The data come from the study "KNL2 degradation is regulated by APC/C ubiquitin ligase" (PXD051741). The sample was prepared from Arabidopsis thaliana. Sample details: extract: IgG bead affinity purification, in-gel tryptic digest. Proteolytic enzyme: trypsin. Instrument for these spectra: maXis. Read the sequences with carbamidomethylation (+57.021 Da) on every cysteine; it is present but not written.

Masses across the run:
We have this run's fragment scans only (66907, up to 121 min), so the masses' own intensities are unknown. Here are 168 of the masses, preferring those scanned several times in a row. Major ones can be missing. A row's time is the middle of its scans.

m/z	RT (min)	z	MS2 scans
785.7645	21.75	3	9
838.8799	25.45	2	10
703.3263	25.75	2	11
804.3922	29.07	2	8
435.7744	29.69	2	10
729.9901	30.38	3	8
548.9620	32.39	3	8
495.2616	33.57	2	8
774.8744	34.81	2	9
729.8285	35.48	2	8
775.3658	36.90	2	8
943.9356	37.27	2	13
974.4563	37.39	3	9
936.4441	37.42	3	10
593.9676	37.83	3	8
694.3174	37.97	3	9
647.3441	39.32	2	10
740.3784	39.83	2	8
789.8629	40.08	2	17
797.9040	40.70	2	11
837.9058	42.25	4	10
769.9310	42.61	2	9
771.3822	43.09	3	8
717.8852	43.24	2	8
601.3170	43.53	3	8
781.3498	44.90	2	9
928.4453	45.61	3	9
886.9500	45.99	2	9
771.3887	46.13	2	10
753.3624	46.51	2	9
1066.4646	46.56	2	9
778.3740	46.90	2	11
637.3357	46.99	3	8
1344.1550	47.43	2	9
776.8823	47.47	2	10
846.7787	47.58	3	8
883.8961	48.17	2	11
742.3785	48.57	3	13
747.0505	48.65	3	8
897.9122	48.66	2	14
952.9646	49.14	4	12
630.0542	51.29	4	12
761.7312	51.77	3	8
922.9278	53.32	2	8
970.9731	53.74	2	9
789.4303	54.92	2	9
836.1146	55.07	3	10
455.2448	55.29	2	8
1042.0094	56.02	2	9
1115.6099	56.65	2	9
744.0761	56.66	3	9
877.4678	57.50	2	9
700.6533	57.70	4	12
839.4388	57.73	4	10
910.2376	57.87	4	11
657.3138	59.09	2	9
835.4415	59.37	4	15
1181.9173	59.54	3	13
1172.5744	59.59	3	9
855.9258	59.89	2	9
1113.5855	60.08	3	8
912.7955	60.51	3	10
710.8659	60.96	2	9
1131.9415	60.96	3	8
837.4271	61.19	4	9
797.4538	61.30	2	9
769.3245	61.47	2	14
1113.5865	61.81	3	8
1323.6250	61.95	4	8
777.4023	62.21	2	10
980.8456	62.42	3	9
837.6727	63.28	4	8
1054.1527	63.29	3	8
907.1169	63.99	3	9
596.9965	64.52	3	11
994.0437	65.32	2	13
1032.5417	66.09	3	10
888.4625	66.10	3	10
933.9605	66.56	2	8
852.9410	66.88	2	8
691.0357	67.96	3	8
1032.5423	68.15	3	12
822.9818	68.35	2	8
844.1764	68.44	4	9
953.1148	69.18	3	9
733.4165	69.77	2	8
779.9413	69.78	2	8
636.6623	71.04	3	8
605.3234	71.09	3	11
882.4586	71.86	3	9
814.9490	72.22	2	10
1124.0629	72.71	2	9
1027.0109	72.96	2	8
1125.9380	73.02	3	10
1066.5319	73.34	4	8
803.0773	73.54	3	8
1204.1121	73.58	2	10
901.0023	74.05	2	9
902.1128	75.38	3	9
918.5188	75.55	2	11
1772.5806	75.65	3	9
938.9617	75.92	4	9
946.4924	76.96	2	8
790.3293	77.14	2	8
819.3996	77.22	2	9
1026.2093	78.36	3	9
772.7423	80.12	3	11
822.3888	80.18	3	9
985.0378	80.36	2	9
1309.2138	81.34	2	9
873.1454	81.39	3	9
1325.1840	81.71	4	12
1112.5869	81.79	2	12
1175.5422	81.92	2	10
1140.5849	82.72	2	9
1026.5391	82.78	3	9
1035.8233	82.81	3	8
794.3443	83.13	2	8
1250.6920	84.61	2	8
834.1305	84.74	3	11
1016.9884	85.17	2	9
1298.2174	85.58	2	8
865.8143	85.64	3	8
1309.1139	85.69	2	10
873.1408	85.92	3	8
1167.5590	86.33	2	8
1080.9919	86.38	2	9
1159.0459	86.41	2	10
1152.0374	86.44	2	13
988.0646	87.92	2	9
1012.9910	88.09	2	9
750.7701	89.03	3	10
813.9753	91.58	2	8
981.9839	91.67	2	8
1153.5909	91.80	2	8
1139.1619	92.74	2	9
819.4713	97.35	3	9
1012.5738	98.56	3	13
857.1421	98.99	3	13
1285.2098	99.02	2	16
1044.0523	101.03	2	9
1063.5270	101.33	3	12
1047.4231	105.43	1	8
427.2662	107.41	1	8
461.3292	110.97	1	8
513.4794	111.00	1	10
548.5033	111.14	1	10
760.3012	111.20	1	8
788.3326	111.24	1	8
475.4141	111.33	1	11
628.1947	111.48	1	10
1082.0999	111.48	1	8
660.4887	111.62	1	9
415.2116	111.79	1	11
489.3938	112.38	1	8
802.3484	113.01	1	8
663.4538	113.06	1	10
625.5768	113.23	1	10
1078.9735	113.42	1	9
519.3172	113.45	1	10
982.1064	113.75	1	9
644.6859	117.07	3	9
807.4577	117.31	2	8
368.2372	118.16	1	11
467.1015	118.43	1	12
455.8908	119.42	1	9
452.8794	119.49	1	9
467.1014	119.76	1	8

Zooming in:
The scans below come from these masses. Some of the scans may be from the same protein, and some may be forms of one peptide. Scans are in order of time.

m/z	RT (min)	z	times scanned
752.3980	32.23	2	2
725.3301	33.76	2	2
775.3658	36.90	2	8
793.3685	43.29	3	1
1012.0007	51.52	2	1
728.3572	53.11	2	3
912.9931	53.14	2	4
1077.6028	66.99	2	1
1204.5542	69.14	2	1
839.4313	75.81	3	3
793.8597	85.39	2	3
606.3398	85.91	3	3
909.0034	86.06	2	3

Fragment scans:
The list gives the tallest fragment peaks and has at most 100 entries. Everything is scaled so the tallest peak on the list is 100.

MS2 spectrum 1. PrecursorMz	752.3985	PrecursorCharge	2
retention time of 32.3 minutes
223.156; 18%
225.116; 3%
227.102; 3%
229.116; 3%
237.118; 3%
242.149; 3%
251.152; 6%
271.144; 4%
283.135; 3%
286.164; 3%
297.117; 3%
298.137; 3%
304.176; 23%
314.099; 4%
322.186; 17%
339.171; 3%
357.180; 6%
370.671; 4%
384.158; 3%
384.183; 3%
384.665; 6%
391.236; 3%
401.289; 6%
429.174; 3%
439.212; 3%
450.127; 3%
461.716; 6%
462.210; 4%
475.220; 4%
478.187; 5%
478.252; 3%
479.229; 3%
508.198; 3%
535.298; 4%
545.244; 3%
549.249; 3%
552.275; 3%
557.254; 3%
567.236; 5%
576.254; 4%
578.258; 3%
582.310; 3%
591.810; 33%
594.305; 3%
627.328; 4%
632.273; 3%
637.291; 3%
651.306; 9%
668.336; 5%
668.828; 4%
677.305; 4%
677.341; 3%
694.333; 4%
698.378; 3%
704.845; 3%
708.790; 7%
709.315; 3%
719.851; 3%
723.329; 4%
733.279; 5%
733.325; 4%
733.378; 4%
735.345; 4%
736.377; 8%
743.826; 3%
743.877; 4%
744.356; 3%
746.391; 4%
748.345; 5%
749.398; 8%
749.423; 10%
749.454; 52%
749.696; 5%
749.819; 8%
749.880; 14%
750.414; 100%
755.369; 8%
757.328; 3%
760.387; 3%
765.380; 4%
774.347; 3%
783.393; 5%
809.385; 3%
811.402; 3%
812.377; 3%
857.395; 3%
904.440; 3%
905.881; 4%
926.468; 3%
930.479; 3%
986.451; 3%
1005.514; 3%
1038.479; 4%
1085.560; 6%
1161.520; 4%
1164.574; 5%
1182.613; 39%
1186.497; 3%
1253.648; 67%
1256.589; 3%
Best match: HIAPPNEEASGLLR
Confidence in the match: 90%
Annotation:
401.29: y3
1085.56: y10
1182.61: y11
591.81: y11++
1253.65: y12
627.33: y12++
251.15: b2
322.19: b3
304.18: b3-H2O
223.16: a2

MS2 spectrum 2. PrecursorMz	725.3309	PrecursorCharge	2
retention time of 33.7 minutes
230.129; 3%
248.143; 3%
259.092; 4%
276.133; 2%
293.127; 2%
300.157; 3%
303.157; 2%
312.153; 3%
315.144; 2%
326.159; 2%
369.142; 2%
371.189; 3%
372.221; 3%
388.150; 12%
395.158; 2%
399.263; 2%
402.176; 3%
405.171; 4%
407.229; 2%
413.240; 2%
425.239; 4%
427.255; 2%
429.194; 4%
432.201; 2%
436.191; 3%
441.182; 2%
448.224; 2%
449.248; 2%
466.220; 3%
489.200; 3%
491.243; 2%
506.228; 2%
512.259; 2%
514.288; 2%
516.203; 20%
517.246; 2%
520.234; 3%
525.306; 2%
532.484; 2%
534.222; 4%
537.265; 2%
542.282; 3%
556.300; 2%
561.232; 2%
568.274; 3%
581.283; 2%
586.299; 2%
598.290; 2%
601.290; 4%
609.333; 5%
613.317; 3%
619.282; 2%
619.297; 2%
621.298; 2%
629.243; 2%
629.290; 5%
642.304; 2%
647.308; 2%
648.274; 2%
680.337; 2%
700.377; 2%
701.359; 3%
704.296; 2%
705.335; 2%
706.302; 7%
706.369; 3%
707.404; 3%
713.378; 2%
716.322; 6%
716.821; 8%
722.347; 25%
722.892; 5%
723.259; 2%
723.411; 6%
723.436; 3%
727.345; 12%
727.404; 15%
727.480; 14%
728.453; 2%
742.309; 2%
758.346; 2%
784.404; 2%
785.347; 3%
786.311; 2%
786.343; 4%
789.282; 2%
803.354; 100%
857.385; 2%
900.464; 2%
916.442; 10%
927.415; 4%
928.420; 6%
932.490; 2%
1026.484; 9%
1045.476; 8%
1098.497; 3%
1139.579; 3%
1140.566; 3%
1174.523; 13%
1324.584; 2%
Best match: QFEEIPGESEER
Confidence in the match: 99%
Annotation:
520.23: y4
706.30: y6
803.35: y7
402.18: y7++
916.44: y8
1045.48: y9
1174.52: y10
276.13: b2
405.17: b3
534.22: b4
647.31: b5
785.35: y7-H2O
786.31: y7-NH3
388.15: b3-NH3
516.20: b4-H2O
629.29: b5-H2O
248.14: a2
506.23: a4
716.32: precursor-H2O++
716.82: precursor-NH3++
259.09: internal EE
629.24: internal PGESEE

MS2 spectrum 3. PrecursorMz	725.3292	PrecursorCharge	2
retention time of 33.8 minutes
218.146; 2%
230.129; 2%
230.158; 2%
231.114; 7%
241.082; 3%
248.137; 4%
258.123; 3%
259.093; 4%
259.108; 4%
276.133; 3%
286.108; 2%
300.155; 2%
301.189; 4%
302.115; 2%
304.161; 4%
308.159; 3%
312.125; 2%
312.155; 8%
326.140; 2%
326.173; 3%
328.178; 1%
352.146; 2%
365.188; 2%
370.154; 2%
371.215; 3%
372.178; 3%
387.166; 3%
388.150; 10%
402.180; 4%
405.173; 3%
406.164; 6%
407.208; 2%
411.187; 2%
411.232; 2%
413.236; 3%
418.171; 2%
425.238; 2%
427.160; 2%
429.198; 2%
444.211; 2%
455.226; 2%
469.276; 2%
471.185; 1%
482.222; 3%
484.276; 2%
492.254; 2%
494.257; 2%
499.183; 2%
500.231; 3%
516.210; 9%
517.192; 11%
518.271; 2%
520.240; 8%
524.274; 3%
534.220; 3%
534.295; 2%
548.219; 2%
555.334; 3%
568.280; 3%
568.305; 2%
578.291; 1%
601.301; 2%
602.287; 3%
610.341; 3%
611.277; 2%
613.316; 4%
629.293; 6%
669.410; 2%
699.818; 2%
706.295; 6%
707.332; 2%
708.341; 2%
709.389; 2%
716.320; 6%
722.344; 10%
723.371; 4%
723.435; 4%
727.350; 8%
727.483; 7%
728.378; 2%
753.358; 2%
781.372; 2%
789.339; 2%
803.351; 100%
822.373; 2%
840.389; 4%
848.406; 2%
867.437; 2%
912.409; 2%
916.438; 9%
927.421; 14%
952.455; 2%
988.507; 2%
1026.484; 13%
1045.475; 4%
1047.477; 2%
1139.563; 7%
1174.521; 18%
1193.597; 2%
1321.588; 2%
Same precursor as scan 2 and at about the same time. Recurring here: scan 2's b4, y4, y6, y7, y7++, y8, y9 and y10.
Best match: QFEEIPGESEER
Confidence in the match: 99%
Annotation:
304.16: y2
520.24: y4
706.30: y6
803.35: y7
402.18: y7++
916.44: y8
1045.48: y9
1174.52: y10
1321.59: y11
276.13: b2
405.17: b3
534.22: b4
258.12: b2-H2O
259.11: b2-NH3
387.17: b3-H2O
388.15: b3-NH3
516.21: b4-H2O
517.19: b4-NH3
629.29: b5-H2O
912.41: b8-H2O
248.14: a2
716.32: precursor-H2O++
241.08: internal EE-H2O
259.09: internal EE
372.18: internal EEI

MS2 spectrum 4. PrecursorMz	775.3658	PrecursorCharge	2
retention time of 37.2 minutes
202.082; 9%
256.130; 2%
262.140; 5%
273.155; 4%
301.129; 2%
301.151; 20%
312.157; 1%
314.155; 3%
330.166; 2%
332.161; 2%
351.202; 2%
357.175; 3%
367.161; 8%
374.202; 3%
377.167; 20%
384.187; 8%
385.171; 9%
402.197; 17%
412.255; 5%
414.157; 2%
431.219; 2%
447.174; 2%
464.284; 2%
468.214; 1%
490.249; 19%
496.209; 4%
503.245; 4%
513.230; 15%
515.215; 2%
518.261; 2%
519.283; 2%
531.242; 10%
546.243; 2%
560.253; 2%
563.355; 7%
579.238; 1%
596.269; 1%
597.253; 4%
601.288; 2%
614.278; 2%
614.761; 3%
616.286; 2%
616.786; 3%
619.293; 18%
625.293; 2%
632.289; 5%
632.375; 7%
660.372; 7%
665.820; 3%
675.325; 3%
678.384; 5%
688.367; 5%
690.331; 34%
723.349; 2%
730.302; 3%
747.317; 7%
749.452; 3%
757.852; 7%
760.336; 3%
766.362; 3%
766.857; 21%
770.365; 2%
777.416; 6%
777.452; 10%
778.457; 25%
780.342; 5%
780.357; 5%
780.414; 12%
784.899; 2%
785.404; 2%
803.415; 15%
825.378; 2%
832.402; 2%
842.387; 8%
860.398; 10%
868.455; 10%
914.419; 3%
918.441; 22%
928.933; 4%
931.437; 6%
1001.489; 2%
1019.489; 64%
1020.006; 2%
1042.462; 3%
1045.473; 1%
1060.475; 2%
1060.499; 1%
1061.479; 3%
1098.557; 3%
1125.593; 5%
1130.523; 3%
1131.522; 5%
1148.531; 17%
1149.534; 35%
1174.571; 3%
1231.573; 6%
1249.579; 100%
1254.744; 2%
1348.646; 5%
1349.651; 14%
Best match: unknown

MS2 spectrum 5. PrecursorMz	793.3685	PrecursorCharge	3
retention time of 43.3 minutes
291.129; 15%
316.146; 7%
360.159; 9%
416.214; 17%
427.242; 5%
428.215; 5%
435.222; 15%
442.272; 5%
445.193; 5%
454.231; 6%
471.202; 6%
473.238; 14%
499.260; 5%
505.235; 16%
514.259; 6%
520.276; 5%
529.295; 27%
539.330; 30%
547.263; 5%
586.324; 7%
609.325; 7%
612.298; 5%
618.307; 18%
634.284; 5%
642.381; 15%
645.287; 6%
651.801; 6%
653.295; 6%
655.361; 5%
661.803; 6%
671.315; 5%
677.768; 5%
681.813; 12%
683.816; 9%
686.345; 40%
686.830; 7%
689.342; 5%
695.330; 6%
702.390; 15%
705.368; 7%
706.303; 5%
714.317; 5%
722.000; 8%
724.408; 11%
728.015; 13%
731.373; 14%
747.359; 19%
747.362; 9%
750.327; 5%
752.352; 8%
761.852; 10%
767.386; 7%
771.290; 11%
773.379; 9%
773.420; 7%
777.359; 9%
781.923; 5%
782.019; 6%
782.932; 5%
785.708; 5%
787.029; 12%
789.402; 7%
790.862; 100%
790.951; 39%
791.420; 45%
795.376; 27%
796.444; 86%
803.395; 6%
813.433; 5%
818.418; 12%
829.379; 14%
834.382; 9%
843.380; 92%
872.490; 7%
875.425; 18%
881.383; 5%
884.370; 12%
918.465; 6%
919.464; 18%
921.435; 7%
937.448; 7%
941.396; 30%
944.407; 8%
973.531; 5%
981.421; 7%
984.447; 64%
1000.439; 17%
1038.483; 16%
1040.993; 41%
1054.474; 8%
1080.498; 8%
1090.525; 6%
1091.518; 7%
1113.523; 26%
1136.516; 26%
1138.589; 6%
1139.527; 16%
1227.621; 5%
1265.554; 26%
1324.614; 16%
Best match: SSHASDDALGIGQTYQEISNER
Confidence in the match: 90%
Annotation:
505.24: y4
747.36: y6
875.43: y7
1038.48: y8
1139.53: y9
1324.61: y11
771.29: b8
884.37: b9
941.40: b10
471.20: b10++
1054.47: b11
661.80: b14-H2O++
Probably co-isolated: EMVILGTQYAGEM[+15.9949]K (2+), giving b3 360.16, b5 586.32, y6 714.32, y9 1000.44, y10 1113.52

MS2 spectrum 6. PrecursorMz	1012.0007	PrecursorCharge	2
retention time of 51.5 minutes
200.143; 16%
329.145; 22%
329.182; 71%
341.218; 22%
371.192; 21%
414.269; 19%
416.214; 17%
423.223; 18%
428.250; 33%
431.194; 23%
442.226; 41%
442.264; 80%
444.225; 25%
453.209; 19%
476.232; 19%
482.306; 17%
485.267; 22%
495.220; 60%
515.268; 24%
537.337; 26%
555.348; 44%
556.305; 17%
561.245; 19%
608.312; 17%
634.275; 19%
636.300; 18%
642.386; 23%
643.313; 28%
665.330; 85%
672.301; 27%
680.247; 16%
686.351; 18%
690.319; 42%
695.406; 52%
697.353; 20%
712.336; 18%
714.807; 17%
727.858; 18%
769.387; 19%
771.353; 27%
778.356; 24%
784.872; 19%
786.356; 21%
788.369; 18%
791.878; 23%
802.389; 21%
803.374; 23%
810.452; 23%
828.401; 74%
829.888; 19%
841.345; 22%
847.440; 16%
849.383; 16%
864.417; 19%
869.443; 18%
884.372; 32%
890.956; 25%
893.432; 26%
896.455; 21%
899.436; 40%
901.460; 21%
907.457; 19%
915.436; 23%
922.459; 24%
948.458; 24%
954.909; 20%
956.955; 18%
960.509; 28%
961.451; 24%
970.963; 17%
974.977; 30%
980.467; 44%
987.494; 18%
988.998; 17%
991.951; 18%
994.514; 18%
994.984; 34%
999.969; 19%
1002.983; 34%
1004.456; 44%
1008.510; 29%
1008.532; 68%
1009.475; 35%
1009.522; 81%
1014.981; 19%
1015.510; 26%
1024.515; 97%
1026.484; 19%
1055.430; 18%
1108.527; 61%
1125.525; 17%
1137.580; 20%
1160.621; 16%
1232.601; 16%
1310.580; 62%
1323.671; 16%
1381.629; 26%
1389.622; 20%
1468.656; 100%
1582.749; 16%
Best match: TINIISASDGASDIGLCSTK
Confidence in the match: 99%
Annotation:
495.22: y4
608.31: y5
665.33: y6
893.43: y8
980.47: y9
1108.53: y11
1310.58: y13
1381.63: y14
1468.66: y15
329.18: b3
442.26: b4
555.35: b5
642.39: b6
537.34: b5-H2O
695.41: b7-H2O
414.27: a4
1002.98: precursor-H2O++
341.22: internal INI
428.25: internal NIIS
444.23: internal IGLC

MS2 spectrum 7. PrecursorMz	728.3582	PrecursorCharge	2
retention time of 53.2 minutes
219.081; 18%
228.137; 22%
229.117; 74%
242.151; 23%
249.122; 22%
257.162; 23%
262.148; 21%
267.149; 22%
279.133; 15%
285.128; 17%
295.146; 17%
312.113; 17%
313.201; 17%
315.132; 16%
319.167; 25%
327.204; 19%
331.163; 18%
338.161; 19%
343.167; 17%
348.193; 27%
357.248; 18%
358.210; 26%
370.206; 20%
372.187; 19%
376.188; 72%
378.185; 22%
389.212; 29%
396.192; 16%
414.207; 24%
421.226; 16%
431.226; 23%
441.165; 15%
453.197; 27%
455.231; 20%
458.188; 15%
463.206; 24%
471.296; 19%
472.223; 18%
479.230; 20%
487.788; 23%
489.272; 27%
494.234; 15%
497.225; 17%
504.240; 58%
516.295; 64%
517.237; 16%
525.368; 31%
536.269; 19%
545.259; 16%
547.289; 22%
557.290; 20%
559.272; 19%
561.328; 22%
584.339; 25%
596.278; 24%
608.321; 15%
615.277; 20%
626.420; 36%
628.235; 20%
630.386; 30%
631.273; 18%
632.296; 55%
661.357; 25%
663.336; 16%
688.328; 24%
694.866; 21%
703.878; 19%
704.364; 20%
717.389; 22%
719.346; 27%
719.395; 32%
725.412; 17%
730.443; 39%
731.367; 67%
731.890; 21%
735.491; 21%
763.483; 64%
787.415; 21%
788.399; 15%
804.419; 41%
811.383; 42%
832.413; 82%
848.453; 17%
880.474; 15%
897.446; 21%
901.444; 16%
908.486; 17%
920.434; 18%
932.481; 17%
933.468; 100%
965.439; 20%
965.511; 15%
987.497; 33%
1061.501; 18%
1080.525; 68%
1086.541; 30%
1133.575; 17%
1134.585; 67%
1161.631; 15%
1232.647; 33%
Best match: DLFFTTVQDNQK
Confidence in the match: 99%
Annotation:
389.21: y3
504.24: y4
632.30: y5
731.37: y6
832.41: y7
933.47: y8
1080.53: y9
229.12: b2
376.19: b3
257.16: y2-H2O
372.19: y3-NH3
615.28: y5-NH3
348.19: a3
719.35: precursor-H2O++
396.19: internal FFT

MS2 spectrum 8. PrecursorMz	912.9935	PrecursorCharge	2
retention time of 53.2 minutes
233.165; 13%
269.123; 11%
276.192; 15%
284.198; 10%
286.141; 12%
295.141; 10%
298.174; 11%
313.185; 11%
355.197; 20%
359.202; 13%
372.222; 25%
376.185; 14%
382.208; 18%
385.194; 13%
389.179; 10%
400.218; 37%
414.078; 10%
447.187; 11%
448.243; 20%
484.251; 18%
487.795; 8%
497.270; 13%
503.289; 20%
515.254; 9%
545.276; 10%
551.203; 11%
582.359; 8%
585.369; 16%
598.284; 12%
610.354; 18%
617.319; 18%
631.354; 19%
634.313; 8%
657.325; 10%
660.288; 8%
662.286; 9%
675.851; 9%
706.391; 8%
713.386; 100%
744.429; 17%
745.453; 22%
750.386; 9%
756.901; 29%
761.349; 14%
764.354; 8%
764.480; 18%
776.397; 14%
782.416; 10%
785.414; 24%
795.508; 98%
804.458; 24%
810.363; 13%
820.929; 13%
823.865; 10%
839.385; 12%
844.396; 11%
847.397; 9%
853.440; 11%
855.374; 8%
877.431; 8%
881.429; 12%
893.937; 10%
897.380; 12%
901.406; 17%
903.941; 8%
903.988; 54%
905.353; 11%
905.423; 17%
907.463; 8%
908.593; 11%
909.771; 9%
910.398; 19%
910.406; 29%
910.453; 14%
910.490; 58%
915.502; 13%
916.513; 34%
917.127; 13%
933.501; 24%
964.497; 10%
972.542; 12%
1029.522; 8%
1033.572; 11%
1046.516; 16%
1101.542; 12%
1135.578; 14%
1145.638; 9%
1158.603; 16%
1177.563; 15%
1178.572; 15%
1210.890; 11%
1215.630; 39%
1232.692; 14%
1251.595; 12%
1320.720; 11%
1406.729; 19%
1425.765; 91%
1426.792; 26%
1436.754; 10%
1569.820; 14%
Best match: ALAGSPIGGEDILQNTIR
Confidence in the match: 99%
Annotation:
503.29: y4
631.35: y5
744.43: y6
972.54: y8
1158.60: y10
1215.63: y11
1425.77: y13
713.39: y13++
756.90: y14++
1569.82: y15
785.41: y15++
820.93: y16++
313.19: b4
400.22: b5
497.27: b6
610.35: b7
853.44: b10
372.22: y3-NH3
382.21: b5-H2O
706.39: b9-H2O
582.36: a7
903.99: precursor-H2O++
298.17: internal SPI
355.20: internal GSPI

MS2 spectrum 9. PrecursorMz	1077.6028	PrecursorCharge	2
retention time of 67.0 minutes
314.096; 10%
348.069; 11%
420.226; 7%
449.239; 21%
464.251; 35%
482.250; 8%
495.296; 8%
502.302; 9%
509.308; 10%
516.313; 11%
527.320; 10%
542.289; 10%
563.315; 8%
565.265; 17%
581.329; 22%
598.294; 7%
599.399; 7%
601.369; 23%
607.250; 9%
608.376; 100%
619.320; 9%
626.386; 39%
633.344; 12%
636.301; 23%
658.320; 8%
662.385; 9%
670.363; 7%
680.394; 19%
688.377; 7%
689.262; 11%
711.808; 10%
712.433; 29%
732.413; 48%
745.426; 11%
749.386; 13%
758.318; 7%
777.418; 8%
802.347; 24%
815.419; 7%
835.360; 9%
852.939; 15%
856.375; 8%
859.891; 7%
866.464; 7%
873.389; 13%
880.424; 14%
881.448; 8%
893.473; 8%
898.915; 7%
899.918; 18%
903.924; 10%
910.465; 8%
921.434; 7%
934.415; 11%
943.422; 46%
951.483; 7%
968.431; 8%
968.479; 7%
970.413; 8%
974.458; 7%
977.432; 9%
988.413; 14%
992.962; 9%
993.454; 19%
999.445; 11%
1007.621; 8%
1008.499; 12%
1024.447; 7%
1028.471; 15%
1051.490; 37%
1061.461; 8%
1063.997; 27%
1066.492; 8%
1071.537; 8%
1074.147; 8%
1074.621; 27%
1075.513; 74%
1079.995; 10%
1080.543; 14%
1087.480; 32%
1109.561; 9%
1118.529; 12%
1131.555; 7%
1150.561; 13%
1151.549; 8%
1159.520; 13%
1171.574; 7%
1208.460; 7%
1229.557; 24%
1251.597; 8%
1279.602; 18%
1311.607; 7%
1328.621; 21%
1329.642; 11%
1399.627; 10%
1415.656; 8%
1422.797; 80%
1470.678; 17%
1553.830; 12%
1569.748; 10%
Best match: VFAAVLMPGSSSPVVPVIEVR
Confidence in the match: 90%
Annotation:
516.31: y4
712.43: y6
1007.62: y9
1422.80: y14
1553.83: y15
777.42: y15++
601.37: b6
732.41: b7

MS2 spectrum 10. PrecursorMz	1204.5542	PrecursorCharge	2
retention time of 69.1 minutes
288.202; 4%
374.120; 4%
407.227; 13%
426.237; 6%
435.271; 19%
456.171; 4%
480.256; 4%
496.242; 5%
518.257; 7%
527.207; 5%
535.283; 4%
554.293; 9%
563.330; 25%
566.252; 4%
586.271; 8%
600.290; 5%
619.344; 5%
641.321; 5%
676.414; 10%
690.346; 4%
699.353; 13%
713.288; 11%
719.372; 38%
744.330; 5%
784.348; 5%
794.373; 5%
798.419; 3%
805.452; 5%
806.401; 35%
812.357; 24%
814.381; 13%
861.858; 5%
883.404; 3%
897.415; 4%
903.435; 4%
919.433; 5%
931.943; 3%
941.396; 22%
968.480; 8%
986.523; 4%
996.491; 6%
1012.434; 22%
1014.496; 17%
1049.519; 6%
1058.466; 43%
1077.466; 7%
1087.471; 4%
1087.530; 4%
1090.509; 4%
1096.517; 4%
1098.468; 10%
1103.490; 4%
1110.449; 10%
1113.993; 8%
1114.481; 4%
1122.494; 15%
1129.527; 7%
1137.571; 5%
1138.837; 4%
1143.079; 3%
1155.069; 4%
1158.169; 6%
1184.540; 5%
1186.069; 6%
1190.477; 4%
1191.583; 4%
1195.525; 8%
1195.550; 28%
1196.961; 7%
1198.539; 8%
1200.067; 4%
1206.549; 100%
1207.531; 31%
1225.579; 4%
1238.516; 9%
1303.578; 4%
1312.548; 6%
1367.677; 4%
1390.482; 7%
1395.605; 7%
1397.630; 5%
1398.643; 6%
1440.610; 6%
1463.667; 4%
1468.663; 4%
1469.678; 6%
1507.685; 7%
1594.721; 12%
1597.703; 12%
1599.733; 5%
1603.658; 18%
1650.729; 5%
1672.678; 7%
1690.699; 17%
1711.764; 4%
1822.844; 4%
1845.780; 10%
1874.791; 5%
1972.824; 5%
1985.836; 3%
Best match: VLDEELDSLDDDDEEIQFLR
Confidence in the match: 99%
Annotation:
288.20: y2
435.27: y3
563.33: y4
676.41: y5
805.45: y6
1049.52: y8
1507.69: y12
1594.72: y13
1822.84: y15
1098.47: y18++
586.27: b5
699.35: b6
814.38: b7
1014.50: b9
1129.53: b10
1603.66: b14
1845.78: b16
883.40: b8-H2O
996.49: b9-H2O
1195.55: precursor-H2O++
374.12: internal DEE
518.26: internal EIQF

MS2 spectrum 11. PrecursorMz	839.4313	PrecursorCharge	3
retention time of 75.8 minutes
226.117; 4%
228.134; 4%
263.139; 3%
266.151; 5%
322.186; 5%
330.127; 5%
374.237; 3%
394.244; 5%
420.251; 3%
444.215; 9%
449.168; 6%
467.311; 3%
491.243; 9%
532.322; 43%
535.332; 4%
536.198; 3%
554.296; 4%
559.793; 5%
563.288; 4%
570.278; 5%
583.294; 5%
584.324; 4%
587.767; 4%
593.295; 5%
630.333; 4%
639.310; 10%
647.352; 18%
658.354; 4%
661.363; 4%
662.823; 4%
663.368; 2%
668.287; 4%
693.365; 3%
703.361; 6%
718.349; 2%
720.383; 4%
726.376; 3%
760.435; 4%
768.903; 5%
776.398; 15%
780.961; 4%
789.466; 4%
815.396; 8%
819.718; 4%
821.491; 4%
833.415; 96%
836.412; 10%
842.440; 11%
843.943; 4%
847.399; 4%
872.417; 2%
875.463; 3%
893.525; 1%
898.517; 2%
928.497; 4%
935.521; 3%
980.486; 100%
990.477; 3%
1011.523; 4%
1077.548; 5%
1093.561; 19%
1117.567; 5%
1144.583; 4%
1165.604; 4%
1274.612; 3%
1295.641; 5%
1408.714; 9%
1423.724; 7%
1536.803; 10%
Best match: KPPAPANLVDDFSALFGEDPIFR
Confidence in the match: 90%
Annotation:
322.19: y2
532.32: y4
647.35: y5
776.40: y6
833.42: y7
980.49: y8
1093.56: y9
394.24: b4
789.47: b8
559.79: b11++
1423.72: b14
1536.80: b15
768.90: b15++
842.44: b16++
630.33: y5-NH3
815.40: y7-H2O
658.35: b7-H2O
703.36: b14-H2O++
228.13: internal NL
266.15: internal PPA
330.13: internal VDD
449.17: internal FGED

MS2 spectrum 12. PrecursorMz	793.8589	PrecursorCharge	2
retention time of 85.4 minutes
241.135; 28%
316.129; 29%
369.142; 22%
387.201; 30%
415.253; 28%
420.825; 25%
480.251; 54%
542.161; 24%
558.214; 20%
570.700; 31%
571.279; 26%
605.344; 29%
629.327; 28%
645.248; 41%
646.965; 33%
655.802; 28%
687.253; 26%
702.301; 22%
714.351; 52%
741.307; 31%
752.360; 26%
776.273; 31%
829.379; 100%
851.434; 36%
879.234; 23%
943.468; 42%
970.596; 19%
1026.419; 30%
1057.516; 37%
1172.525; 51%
Best match: [-17.0265]-QFGVDDLDSFFSAR
Confidence in the match: 90%
Annotation:
480.25: y4
714.35: y6
829.38: y7
1172.53: y10
316.13: b3
645.25: b6
655.80: y12-H2O++
741.31: b7-NH3

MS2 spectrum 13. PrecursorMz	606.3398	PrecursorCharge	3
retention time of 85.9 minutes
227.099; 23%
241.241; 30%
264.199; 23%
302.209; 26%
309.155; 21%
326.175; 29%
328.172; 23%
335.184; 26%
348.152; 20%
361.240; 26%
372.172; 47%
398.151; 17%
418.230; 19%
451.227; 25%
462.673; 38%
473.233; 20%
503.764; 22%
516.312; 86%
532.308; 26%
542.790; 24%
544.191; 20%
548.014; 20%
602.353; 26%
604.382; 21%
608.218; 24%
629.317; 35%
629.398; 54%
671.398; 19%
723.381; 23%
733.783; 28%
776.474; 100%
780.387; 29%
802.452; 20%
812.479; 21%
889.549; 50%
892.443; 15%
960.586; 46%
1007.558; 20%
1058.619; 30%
Best match: STTPEEVLAIFLVELR
Confidence in the match: 90%
Annotation:
516.31: y4
629.40: y5
889.55: y7
960.59: y8

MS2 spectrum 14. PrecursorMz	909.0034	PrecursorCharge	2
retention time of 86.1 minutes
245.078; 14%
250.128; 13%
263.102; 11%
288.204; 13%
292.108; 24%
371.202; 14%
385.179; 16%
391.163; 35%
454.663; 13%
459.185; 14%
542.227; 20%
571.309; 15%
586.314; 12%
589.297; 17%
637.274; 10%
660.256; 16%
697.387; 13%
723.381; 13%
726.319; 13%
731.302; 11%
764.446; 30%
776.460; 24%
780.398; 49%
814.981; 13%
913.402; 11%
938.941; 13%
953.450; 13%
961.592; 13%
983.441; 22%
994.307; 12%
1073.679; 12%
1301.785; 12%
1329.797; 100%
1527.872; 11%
Best match: STTPEEVLAIFLVELR
Confidence in the match: 90%
Annotation:
288.20: y2
776.46: y6
1073.68: y9
1301.79: y11
1527.87: y13
764.45: y13++
814.98: y14++

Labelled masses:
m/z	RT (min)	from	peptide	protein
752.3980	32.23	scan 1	HIAPPNEEASGLLR	HSP70-8
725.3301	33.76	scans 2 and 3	QFEEIPGESEER	J domain-containing protein (A0A178W8I1)
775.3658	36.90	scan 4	unlabelled	-
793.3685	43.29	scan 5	SSHASDDALGIGQTYQEISNER	INO80 complex subunit B-like conserved region domain-containing protein (A0A654EJ13)
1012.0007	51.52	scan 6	TINIISASDGASDIGLCSTK	INO80 complex subunit B-like conserved region domain-containing protein (A0A654EJ13)
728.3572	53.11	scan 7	DLFFTTVQDNQK	HSP70-8
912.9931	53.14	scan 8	ALAGSPIGGEDILQNTIR	HSP70-8
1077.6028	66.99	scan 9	VFAAVLMPGSSSPVVPVIEVR	HSP70-8
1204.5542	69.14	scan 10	VLDEELDSLDDDDEEIQFLR	INO80 complex subunit B-like conserved region domain-containing protein (A0A654EJ13)
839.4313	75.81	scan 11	KPPAPANLVDDFSALFGEDPIFR	J domain-containing protein (A0A178W8I1)
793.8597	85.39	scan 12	[-17.0265]-QFGVDDLDSFFSAR	J domain-containing protein (A0A178W8I1)
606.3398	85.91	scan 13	STTPEEVLAIFLVELR	HSP70-8
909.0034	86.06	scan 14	STTPEEVLAIFLVELR	HSP70-8

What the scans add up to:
- Scans 1, 7, 8, 9, 13 and 14: 5 peptides of Heat shock 70 kDa protein 8 (HSP70-8, Q9SKY8). These scans cover residues 140-155, 256-287, 448-459 and 511-531 of its 563 residues.
- Scans 2, 3, 11 and 12: 3 peptides of J domain-containing protein (At1g21660, A0A178W8I1). These scans cover residues 304-317 and 351-385 of its 523 residues.
- Scans 5, 6 and 10: 3 peptides of INO80 complex subunit B-like conserved region domain-containing protein (AN1_LOCUS4795, A0A654EJ13). These scans cover residues 126-167 and 209-228 of its 537 residues.